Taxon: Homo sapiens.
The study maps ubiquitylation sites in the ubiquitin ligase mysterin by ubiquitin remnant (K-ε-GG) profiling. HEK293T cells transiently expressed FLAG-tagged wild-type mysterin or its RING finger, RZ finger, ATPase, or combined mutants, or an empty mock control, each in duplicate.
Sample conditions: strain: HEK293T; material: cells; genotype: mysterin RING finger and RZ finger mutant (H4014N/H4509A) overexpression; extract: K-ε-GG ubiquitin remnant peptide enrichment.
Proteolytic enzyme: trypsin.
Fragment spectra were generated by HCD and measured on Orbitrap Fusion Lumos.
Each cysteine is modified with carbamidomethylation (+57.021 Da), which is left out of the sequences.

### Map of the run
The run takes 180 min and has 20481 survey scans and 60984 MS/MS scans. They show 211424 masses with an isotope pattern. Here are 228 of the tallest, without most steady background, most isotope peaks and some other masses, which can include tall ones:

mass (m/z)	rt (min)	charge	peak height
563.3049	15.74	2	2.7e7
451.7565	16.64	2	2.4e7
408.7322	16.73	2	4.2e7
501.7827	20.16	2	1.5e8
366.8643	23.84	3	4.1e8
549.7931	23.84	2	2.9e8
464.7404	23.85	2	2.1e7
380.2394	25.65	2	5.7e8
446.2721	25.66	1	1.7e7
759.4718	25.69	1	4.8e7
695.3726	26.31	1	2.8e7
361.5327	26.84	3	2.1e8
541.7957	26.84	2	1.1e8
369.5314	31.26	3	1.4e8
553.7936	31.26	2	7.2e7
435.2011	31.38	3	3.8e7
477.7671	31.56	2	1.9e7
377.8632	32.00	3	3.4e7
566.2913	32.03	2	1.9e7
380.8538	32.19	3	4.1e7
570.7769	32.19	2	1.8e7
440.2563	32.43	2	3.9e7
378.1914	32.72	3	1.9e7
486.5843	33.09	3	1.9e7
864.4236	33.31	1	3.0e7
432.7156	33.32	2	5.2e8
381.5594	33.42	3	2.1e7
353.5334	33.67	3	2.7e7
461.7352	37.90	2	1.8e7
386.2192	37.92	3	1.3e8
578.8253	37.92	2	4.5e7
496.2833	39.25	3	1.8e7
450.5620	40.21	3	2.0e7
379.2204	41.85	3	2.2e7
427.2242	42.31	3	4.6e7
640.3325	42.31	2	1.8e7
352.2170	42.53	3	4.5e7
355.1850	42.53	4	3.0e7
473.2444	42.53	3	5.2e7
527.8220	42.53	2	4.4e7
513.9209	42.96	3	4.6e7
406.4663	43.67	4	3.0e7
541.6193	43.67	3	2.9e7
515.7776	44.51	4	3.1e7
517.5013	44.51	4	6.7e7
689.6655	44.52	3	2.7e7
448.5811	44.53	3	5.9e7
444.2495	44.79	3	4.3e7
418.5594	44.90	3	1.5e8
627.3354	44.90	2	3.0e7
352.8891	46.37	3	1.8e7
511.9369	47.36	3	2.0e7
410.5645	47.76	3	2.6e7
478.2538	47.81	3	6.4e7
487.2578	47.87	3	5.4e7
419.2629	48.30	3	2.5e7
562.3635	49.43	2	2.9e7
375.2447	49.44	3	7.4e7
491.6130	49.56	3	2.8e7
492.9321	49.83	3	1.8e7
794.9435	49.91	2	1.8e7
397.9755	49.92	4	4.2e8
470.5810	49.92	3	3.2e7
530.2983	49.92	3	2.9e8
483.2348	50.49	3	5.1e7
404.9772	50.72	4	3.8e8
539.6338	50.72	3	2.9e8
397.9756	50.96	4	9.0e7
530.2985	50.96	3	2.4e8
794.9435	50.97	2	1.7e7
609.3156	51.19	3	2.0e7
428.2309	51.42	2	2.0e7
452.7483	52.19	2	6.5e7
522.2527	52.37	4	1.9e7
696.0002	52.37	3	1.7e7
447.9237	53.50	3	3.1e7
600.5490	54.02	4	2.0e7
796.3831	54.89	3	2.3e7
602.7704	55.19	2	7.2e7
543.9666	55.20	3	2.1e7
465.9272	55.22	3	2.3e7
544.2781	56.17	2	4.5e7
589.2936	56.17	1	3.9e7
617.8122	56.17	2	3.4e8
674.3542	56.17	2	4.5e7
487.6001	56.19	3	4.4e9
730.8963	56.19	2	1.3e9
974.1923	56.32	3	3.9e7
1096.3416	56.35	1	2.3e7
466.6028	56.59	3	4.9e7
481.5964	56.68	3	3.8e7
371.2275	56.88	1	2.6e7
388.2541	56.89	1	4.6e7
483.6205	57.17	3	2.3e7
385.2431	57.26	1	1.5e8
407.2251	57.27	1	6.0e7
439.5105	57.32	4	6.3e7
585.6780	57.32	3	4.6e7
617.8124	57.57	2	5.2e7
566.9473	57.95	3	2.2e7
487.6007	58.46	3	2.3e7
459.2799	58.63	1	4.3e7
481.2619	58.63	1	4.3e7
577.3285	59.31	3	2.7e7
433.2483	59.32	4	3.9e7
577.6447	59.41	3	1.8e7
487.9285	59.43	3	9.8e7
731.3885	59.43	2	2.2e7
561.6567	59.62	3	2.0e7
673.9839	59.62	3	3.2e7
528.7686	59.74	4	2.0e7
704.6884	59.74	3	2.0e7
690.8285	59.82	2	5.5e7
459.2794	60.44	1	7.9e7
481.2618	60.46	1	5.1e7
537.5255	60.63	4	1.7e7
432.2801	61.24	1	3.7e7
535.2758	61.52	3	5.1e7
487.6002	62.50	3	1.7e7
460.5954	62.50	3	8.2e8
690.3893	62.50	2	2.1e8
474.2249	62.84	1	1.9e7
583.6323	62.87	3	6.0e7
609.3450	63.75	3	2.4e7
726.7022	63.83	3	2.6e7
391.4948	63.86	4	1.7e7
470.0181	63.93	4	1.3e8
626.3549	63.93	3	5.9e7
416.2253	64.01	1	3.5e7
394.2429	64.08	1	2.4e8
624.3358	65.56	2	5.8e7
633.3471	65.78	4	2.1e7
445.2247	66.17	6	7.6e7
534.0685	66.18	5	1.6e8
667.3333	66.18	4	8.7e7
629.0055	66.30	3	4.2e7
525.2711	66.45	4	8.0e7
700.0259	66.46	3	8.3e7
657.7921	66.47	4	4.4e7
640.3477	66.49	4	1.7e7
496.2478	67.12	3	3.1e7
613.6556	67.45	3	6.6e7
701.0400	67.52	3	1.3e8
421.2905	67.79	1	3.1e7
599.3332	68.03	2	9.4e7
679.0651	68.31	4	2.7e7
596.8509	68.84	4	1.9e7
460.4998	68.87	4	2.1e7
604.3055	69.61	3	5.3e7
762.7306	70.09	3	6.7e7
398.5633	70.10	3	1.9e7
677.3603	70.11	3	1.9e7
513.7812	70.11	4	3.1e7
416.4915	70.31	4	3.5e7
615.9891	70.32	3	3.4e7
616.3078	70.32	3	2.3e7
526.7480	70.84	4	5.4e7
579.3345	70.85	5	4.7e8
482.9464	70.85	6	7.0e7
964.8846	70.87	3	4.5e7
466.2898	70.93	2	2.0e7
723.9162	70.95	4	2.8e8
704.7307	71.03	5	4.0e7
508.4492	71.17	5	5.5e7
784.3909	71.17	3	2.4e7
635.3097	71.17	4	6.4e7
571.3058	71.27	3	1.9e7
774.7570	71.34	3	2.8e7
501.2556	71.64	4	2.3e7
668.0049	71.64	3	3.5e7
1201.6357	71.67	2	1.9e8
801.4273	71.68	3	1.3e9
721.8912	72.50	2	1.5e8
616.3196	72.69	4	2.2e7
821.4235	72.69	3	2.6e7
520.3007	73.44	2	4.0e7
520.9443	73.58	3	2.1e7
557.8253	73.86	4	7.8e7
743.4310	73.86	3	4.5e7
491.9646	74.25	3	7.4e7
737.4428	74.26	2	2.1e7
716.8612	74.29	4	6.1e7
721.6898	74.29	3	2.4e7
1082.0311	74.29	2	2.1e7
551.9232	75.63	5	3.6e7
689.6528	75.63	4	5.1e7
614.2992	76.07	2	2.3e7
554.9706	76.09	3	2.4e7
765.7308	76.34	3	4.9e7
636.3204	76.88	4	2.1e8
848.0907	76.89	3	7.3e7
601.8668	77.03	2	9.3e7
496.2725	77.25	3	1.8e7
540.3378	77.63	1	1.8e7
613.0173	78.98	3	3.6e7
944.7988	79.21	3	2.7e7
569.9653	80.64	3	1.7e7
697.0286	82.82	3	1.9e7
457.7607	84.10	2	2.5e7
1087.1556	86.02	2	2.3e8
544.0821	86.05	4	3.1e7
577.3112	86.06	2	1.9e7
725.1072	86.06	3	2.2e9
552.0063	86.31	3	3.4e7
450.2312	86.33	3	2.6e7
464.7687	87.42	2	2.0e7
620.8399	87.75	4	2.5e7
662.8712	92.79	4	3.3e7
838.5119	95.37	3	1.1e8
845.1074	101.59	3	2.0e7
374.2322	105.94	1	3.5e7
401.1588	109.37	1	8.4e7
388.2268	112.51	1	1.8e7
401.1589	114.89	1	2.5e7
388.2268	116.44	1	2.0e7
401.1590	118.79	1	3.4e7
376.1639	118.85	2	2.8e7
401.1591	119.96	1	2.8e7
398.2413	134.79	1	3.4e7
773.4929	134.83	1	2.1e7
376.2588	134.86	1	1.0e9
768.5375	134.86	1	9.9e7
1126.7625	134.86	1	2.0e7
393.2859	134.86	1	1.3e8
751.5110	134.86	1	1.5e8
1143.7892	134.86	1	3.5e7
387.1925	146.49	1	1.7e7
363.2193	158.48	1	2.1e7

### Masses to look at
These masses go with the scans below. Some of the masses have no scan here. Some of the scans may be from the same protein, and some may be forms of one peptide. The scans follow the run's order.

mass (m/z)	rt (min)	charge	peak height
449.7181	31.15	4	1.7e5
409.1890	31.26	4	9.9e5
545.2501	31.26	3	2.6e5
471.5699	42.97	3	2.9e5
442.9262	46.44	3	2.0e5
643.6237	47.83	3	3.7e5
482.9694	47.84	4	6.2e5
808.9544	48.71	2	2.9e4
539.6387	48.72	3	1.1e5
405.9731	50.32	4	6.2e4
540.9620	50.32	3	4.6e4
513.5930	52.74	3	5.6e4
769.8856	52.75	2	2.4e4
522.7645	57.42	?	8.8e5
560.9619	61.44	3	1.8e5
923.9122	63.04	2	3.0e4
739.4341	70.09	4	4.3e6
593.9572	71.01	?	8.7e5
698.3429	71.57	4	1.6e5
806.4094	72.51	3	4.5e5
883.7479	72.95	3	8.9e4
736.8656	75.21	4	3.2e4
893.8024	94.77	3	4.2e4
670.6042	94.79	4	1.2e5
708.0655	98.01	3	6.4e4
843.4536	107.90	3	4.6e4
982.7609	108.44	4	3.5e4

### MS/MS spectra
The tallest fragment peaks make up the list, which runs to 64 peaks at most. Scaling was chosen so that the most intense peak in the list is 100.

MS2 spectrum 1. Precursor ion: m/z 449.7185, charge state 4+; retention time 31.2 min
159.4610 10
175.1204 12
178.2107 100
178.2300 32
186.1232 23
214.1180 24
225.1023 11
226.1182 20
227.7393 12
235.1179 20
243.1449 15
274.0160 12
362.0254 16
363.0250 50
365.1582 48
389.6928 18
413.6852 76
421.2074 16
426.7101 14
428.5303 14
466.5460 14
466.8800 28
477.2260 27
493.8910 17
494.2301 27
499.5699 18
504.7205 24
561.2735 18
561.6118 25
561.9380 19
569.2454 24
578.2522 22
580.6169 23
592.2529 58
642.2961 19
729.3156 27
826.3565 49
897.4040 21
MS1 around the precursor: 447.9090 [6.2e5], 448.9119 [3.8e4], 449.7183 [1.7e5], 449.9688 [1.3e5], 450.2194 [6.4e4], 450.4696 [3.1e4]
Fragment annotation: 175.1204 y1, 186.1232 int VN-CO, 214.1180 int VN, 235.1179 int PH, 243.1449 int NK, 365.1582 y6^2+, 413.6852 y7^2+, 428.5303 y11^3+, 466.5460 y12^3+, 477.2260 y4, 493.8910 b12^3+, 494.2301 b12^3+ M+1, 499.5699 y13^3+, 504.7205 y9-H2O^2+, 569.2454 y10-H2O^2+, 578.2522 y10^2+, 592.2529 y5, 642.2961 y11^2+, 729.3156 y6, 826.3565 y7, 897.4040 y8
Likeliest peptide: GK[GG]VNKEEAPHDCAAR
Match confidence: low, 50%
Alternatives: GKVNK[GG]EEAPHDCAAR [low, 45%]
These differ only in where the modification sits.
Source protein: m7GpppN-mRNA hydrolase (DCP2, Q8IU60)

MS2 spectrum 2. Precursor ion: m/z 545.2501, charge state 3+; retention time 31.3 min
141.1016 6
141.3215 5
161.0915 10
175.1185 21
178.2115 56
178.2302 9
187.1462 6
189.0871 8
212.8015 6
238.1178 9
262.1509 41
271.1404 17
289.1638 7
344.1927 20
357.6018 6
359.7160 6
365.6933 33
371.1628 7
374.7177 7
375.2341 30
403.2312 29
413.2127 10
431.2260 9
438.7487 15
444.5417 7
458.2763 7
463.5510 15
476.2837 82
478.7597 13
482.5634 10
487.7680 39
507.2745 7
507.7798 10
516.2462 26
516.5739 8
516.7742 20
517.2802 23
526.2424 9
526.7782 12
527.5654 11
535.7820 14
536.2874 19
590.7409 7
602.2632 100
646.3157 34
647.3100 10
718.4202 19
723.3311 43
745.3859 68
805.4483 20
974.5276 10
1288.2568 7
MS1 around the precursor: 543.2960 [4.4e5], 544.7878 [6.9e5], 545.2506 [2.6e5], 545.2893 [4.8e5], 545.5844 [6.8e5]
Fragment annotation: 161.0915 a2, 175.1185 y1, 189.0871 b2, 365.6933 y6^2+, 403.2312 a3, 413.2127 b3-H2O, 431.2260 b3, 516.2462 int TK[GG]GD, 602.2632 y11^2+, 723.3311 y12^2+
Likeliest peptide: STK[GG]GDGEDNRPGMR
Match confidence: fairly high, 90%
Source protein: Muskelin (MKLN1, Q9UL63)

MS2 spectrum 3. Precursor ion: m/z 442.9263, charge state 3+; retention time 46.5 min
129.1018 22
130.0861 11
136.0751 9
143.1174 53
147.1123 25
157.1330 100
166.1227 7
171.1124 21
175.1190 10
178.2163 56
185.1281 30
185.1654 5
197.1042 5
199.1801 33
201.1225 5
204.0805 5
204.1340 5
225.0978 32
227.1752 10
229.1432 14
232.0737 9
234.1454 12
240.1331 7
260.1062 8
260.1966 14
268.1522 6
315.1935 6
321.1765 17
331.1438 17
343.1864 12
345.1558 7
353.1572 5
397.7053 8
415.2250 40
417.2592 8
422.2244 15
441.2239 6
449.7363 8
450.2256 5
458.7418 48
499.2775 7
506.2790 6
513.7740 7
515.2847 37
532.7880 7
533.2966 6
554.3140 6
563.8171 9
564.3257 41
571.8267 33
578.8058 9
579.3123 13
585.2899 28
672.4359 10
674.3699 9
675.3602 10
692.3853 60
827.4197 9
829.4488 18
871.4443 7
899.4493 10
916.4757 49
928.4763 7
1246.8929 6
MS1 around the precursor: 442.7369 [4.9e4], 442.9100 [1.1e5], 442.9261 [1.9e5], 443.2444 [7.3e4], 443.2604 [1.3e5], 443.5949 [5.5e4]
Fragment annotation: 157.1330 a2, 175.1190 y1, 185.1281 b2, 197.1042 int SH-CO, 199.1801 int LL-CO, 201.1225 int LS, 225.0978 int SH, 227.1752 int LL, 353.1572 int SHQ, 415.2250 y5^2+, 417.2592 y2, 449.7363 y6-H2O^2+, 450.2256 y6-NH3^2+, 458.7418 y6^2+, 506.2790 y7-H2O^2+, 515.2847 y7^2+, 564.3257 y3, 571.8267 y8^2+, 674.3699 y4-H2O, 675.3602 y4-NH3, 692.3853 y4, 829.4488 y5, 899.4493 y6-NH3, 916.4757 y6
Likeliest peptide: ALLLSHQFK[GG]R
Match confidence: high, 99%
Source protein: Transmembrane protein 201 (TMEM201, Q5SNT2)

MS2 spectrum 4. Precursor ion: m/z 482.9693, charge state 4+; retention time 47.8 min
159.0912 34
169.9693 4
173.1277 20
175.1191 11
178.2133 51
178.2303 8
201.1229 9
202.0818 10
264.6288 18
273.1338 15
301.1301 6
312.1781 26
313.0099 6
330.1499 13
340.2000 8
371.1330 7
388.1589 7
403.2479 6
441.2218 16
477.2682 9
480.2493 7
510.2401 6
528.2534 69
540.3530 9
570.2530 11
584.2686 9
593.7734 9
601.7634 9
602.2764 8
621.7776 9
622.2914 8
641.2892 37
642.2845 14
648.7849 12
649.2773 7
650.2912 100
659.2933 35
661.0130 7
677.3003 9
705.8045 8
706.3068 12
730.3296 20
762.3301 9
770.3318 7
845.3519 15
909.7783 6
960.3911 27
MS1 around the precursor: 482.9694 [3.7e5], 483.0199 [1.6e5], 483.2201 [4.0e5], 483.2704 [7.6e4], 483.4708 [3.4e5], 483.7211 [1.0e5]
Fragment annotation: 159.0912 Imm-W, 173.1277 a2, 175.1191 y1, 201.1229 b2, 202.0818 int SN, 264.6288 y4^2+, 273.1338 int NW-CO, 301.1301 int NW, 312.1781 y2, 330.1499 y5^2+, 340.2000 int PK[GG], 388.1589 int SNW, 441.2218 y3, 510.2401 y4-H2O, 528.2534 y4, 570.2530 int PK[GG]DD, 584.2686 int EPK[GG]D, 601.7634 y9^2+, 641.2892 y5-H2O, 650.2912 y10^2+, 659.2933 y5, 705.8045 y11-H2O^2+, 706.3068 y11-H2O^2+ M+1, 730.3296 y6, 845.3519 y7, 960.3911 y8
Likeliest peptide: LSNWEPK[GG]DDAMSEHR
Match confidence: high, 99%
Source protein: Baculoviral IAP repeat-containing protein 2 (BIRC2, Q13490)

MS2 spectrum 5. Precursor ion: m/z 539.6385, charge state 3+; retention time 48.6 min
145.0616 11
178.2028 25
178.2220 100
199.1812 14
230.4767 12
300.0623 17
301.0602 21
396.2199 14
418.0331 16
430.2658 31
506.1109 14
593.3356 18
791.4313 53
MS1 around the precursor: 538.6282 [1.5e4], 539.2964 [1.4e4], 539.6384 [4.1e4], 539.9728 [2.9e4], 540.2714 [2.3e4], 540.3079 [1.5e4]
Fragment annotation: 199.1812 a2, 396.2199 y7^2+, 430.2658 y4, 593.3356 y5, 791.4313 y7
Likeliest peptide: ILQK[GG]TQPTYPSVK
Match confidence: fairly high, 90%
Source protein: NF-kappa-B-repressing factor (NKRF, O15226)

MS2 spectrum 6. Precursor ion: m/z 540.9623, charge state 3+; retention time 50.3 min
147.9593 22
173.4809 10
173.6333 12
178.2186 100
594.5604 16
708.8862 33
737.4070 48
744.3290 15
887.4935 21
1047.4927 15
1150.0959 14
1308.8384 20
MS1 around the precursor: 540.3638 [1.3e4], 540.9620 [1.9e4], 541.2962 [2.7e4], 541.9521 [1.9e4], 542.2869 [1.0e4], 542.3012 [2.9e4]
Fragment annotation: 708.8862 y11^2+, 737.4070 y12^2+, 887.4935 y7
Likeliest peptide: FGSSK[GG]IDKELINR
Match confidence: fairly high, 85%
Source protein: Tryptophan--tRNA ligase, cytoplasmic (WARS1, P23381)

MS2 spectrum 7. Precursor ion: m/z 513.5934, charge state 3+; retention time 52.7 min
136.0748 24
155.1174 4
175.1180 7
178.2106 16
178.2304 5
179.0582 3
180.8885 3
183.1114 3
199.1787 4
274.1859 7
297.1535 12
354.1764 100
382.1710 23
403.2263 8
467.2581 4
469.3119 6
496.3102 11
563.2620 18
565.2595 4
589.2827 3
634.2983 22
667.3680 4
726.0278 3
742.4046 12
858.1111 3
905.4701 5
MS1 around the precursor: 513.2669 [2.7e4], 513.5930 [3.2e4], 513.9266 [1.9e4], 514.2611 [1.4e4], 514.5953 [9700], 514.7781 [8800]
Fragment annotation: 136.0748 Imm-Y, 175.1180 y1, 274.1859 y2, 403.2263 y3, 469.3119 b3, 563.2620 y4, 634.2983 y5, 667.3680 b5-H2O, 742.4046 b6, 905.4701 b7
Likeliest peptide: K[GG]LLTDGYACEVR
Match confidence: high, 99%
Source protein: NF-kappa-B-repressing factor (NKRF, O15226)

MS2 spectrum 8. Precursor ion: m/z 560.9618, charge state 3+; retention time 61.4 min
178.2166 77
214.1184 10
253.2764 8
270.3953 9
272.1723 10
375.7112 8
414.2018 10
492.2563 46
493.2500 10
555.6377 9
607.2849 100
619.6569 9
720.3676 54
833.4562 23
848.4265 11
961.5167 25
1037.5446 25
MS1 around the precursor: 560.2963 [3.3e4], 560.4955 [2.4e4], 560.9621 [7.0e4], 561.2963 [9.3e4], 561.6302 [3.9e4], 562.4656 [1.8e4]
Fragment annotation: 214.1184 b2, 272.1723 y2, 492.2563 y4, 607.2849 y5, 720.3676 y6, 833.4562 y7, 848.4265 b7, 961.5167 b8, 1037.5446 y9
Likeliest peptide: VNTSK[GG]GFLIDGYPR
Match confidence: high, 99%
Source protein: Adenylate kinase isoenzyme 1 (AK1, P00568)

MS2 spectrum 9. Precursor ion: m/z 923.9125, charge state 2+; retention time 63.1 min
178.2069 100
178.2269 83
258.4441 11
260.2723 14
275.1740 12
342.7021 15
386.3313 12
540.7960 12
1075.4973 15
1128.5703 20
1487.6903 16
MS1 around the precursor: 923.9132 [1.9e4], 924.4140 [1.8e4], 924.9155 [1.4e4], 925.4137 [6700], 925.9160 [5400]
Fragment annotation: 275.1740 y2, 1128.5703 y8, 1487.6903 y11
Likeliest peptide: MDLDEDTAEK[GG]FYQK
Match confidence: low, 60%
Source protein: 3-keto-steroid reductase/17-beta-hydroxysteroid dehydrogenase 7 (HSD17B7, P56937), if the peptide is right

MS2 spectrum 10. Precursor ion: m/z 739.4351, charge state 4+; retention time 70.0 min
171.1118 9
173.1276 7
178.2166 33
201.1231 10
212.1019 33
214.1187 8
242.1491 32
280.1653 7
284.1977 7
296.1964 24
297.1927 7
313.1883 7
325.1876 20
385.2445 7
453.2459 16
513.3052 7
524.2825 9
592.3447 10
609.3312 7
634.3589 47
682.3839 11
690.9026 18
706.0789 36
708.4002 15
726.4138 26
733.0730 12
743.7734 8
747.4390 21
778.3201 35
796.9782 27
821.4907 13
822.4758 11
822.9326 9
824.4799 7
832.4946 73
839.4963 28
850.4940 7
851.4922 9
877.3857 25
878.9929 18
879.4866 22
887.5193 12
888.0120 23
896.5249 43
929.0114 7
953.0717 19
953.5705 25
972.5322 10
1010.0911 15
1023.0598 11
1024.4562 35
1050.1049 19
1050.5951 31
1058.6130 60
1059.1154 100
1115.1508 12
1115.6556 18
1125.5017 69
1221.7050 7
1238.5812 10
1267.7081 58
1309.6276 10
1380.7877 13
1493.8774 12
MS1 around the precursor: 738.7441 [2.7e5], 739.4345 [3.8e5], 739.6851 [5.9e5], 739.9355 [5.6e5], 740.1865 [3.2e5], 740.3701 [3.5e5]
Fragment annotation: 173.1276 a2, 201.1231 b2, 212.1019 int PN, 214.1187 int GGV, 284.1977 int AVL, 296.1964 b3-H2O, 313.1883 int IAQ, 325.1876 int LPN, 385.2445 b4, 453.2459 int PNIQ, 513.3052 b5, 524.2825 int PNIQA, 609.3312 b7-H2O, 634.3589 y10^2+, 682.3839 y11-NH3^2+, 690.9026 y11^2+, 706.0789 y18^3+, 708.4002 b8-H2O, 726.4138 b8, 743.7734 y19^3+, 747.4390 y12^2+, 796.9782 y13^2+, 821.4907 b9-H2O, 822.4758 b9-NH3, 832.4946 y14^2+, 839.4963 b9, 887.5193 y15-H2O^2+, 888.0120 y15-NH3^2+, 896.5249 y15^2+, 953.0717 y16^2+, 953.5705 y16^2+ M+1, 1010.0911 y17^2+, 1050.1049 y18-NH3^2+, 1050.5951 b11, 1058.6130 y18^2+, 1059.1154 y18^2+ M+1, 1115.1508 y19^2+, 1115.6556 y19^2+ M+1, 1221.7050 y22^2+, 1267.7081 y10, 1380.7877 y11, 1493.8774 y12
Likeliest peptide: VTIAQGGVLPNIQAVLLPKKTESHK[GG]AK
Match confidence: low, 40%
Alternatives: VTIAQGGVLPNIQAVLLPK[GG]KTESHKAK [very low, 30%]; VTIAQGGVLPNIQAVLLPKK[GG]TESHKAK [very low, 20%]
These differ only in where the modification sits.
Source protein: Histone H2A type 2-C (H2AC20, Q16777)
Likely co-fragmented peptide: GLAITFVSDENDAK [z=2] - 171.1118 b2, 242.1491 b3, 778.3201 y7, 877.3857 y8, 1024.4562 y9, 1125.5017 y10, 1238.5812 y11, 1309.6276 y12

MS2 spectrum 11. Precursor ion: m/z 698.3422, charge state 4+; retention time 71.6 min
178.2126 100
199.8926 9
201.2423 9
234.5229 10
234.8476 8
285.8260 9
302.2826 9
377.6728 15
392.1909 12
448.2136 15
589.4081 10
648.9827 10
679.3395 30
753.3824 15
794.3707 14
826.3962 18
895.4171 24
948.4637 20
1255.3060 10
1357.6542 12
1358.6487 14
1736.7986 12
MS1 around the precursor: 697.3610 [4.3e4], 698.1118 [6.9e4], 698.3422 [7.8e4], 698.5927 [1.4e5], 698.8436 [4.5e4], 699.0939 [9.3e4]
Fragment annotation: 448.2136 b7^2+, 679.3395 y12^2+, 826.3962 y14^2+, 895.4171 b7, 948.4637 y16^2+, 1357.6542 y12, 1358.6487 y12 M+1
Likeliest peptide: AK[GG]NCGHIPFFFPTQGHDYVLAEK
Match confidence: low, 60%
Source protein: Activating signal cointegrator 1 complex subunit 3 (ASCC3, Q8N3C0), if the peptide is right

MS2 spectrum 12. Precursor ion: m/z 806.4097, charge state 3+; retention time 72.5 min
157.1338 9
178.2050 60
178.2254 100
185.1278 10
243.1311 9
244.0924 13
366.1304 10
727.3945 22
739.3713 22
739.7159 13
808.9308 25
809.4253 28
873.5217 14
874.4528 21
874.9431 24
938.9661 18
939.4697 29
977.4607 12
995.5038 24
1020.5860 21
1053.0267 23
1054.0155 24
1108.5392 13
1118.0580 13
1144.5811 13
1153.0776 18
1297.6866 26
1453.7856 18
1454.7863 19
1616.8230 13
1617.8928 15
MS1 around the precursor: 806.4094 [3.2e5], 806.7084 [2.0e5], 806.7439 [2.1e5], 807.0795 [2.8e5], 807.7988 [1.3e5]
Fragment annotation: 157.1338 a2, 185.1278 b2, 727.3945 y11^2+, 808.9308 y12^2+, 809.4253 y12^2+ M+1, 873.5217 y6, 874.4528 y13^2+, 938.9661 y14^2+, 939.4697 y14^2+ M+1, 995.5038 y15^2+, 1020.5860 y7, 1053.0267 y16^2+, 1108.5392 y17-NH3^2+, 1297.6866 y9, 1453.7856 y11, 1454.7863 y11 M+1, 1616.8230 y12
Likeliest peptide: IAQDLEMYGVNYFEIKNK[GG]K
Match confidence: low, 50%
Alternatives: IAQDLEMYGVNYFEIK[GG]NKK [low, 45%]
These differ only in where the modification sits.
Source protein: Radixin (RDX, P35241)

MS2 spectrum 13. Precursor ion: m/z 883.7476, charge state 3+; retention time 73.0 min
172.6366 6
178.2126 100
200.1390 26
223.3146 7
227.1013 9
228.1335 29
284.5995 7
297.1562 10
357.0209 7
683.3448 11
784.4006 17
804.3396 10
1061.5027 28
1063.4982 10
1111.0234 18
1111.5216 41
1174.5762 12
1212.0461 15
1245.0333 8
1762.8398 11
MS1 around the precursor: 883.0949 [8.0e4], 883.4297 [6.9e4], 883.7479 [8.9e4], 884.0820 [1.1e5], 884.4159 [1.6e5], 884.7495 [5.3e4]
Fragment annotation: 200.1390 a2, 227.1013 int PE, 228.1335 b2, 297.1562 b3-H2O, 683.3448 y5, 784.4006 y6, 1061.5027 y8, 1111.0234 y18^2+, 1111.5216 y18^2+ M+1, 1174.5762 y9, 1762.8398 y14
Likeliest peptide: NLSNPEMTSGSDK[GG]INYTYMLTR
Match confidence: fairly high, 90%
Source protein: NF-kappa-B-repressing factor (NKRF, O15226)

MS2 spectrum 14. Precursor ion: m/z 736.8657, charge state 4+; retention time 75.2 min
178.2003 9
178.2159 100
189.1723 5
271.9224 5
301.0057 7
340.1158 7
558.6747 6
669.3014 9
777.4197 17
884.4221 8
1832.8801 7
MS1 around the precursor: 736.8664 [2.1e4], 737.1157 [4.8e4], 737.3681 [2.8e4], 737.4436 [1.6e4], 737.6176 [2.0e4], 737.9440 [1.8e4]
Fragment annotation: 669.3014 b11^2+, 777.4197 y6
Likeliest peptide: MEHVQADHELFLQAFEK[GG]PTQIYR
Match confidence: low, 60%
Source protein: Polycomb protein SUZ12 (SUZ12, Q15022), if the peptide is right

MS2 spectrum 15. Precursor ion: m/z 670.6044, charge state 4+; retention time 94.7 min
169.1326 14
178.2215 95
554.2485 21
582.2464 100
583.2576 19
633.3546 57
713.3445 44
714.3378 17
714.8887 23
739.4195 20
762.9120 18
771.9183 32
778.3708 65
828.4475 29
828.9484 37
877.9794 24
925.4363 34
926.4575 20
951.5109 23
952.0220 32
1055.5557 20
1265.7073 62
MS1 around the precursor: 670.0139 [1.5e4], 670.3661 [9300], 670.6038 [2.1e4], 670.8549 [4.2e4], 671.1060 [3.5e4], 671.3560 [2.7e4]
Fragment annotation: 554.2485 a5, 582.2464 b5, 633.3546 y10^2+, 713.3445 y5, 714.8887 y11^2+, 762.9120 y12-H2O^2+, 771.9183 y12^2+, 778.3708 b7, 828.4475 y13^2+, 828.9484 y13^2+ M+1, 877.9794 y14^2+, 925.4363 b8, 951.5109 y15^2+, 1055.5557 y8, 1265.7073 y10
Likeliest peptide: HCGNIPVFVINYPLTLKPFYMR
Match confidence: fairly high, 90%
Source protein: Asparaginyl-tRNA synthetase (NARS2, Q96I59)

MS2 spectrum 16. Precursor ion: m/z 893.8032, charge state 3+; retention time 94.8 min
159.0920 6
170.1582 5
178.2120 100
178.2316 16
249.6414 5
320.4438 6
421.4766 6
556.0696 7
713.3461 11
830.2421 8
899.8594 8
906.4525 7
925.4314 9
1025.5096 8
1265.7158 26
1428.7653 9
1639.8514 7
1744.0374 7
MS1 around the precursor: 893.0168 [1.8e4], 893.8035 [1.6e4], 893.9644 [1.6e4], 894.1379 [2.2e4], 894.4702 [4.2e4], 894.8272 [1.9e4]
Same neutral mass as scan 15, at another charge and at about the same time. Shared peaks include that scan's b8, y5 and y10.
Fragment annotation: 713.3461 y5, 925.4314 b8, 1265.7158 y10, 1428.7653 y11
Likeliest peptide: HCGNIPVFVINYPLTLKPFYMR
Match confidence: low, 60%
Source protein: Asparaginyl-tRNA synthetase (NARS2, Q96I59), if the peptide is right

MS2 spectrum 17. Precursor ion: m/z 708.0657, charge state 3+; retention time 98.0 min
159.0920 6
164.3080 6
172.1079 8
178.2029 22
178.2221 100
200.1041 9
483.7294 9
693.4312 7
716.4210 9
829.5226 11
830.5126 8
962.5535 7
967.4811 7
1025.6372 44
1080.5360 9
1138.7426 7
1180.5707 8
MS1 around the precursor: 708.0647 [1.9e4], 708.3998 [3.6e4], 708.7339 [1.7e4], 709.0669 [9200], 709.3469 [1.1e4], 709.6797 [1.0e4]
Fragment annotation: 159.0920 Imm-W, 172.1079 a2, 200.1041 b2, 483.7294 b8-H2O^2+, 716.4210 y7, 829.5226 y8, 1025.6372 y10, 1080.5360 b9-NH3
Likeliest peptide: QAWNFLSHLPVINVGISVK
Match confidence: low, 60%
Source protein: Activating signal cointegrator 1 complex subunit 3 (ASCC3, Q8N3C0), if the peptide is right

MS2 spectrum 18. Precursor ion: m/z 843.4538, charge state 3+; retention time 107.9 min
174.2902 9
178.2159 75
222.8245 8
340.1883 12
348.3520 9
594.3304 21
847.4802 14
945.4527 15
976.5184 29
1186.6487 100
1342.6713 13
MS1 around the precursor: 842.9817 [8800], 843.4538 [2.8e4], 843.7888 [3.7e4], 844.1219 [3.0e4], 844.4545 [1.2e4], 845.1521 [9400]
Fragment annotation: 340.1883 int PLE, 847.4802 y7, 945.4527 b7, 976.5184 y8, 1186.6487 y10
Likeliest peptide: LSEIMEK[GG]GQLVPLETVLDMLR
Match confidence: low, 60%
Source protein: Adenylate kinase isoenzyme 1 (AK1, P00568), if the peptide is right

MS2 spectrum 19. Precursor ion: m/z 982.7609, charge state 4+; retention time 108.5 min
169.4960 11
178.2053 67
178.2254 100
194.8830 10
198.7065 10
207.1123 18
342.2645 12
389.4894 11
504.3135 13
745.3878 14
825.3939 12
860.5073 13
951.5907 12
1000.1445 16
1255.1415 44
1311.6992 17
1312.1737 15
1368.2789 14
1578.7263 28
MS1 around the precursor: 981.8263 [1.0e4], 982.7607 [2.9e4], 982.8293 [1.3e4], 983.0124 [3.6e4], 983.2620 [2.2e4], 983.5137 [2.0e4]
Fragment annotation: 207.1123 a2, 825.3939 y14^2+, 860.5073 int PLFFK[GG]I, 1255.1415 y20^2+, 1311.6992 y21^2+, 1578.7263 y13
Likeliest peptide: SFSTAVTEQLQLLPLFFK[GG]IAPVENDNSYDELKR picked at isotope +1
Match confidence: low, 55%
Source protein: Proteasome activator complex subunit 4 (PSME4, Q14997), if the peptide is right

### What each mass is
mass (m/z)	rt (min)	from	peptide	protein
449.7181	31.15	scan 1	GK[GG]VNKEEAPHDCAAR (site uncertain)	DCP2
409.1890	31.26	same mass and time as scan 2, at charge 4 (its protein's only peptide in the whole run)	STK[GG]GDGEDNRPGMR	MKLN1 (rests on one peptide)
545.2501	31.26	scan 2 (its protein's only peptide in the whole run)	STK[GG]GDGEDNRPGMR	MKLN1 (rests on one peptide)
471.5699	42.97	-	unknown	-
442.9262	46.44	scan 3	ALLLSHQFK[GG]R	TMEM201
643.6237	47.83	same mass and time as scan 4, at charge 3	LSNWEPK[GG]DDAMSEHR	BIRC2
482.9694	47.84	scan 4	LSNWEPK[GG]DDAMSEHR	BIRC2
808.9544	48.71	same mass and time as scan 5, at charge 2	ILQK[GG]TQPTYPSVK	NKRF
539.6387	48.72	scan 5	ILQK[GG]TQPTYPSVK	NKRF
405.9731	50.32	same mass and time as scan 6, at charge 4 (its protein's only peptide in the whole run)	FGSSK[GG]IDKELINR	WARS1 (rests on one peptide)
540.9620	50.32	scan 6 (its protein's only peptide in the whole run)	FGSSK[GG]IDKELINR	WARS1 (rests on one peptide)
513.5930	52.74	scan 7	K[GG]LLTDGYACEVR	NKRF
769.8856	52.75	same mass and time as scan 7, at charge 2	K[GG]LLTDGYACEVR	NKRF
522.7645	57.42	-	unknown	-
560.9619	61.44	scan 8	VNTSK[GG]GFLIDGYPR	AK1
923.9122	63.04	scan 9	MDLDEDTAEK[GG]FYQK (uncertain)	HSD17B7, if the peptide is right
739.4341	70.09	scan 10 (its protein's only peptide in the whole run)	VTIAQGGVLPNIQAVLLPKKTESHK[GG]AK (site uncertain)	H2AC20 (rests on one peptide)
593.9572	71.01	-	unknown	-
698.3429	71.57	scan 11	AK[GG]NCGHIPFFFPTQGHDYVLAEK (uncertain)	ASCC3, if the peptide is right
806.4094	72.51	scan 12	IAQDLEMYGVNYFEIKNK[GG]K (site uncertain)	RDX
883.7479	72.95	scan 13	NLSNPEMTSGSDK[GG]INYTYMLTR	NKRF
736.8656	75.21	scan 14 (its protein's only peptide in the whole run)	MEHVQADHELFLQAFEK[GG]PTQIYR (uncertain)	SUZ12, if the peptide is right (rests on one peptide)
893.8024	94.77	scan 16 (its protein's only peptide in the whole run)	HCGNIPVFVINYPLTLKPFYMR (uncertain)	NARS2, if the peptide is right (rests on one peptide)
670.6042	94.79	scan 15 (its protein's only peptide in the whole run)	HCGNIPVFVINYPLTLKPFYMR	NARS2 (rests on one peptide)
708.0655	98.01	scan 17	QAWNFLSHLPVINVGISVK (uncertain)	ASCC3, if the peptide is right
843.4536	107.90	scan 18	LSEIMEK[GG]GQLVPLETVLDMLR (uncertain)	AK1, if the peptide is right
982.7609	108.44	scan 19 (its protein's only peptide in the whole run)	SFSTAVTEQLQLLPLFFK[GG]IAPVENDNSYDELKR picked at isotope +1 (uncertain)	PSME4, if the peptide is right (rests on one peptide)

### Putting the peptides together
- Scans 5, 7 and 13: 3 peptides of NF-kappa-B-repressing factor (NKRF, O15226). These scans cover residues 184-205, 234-245 and 408-420 of its 690 residues.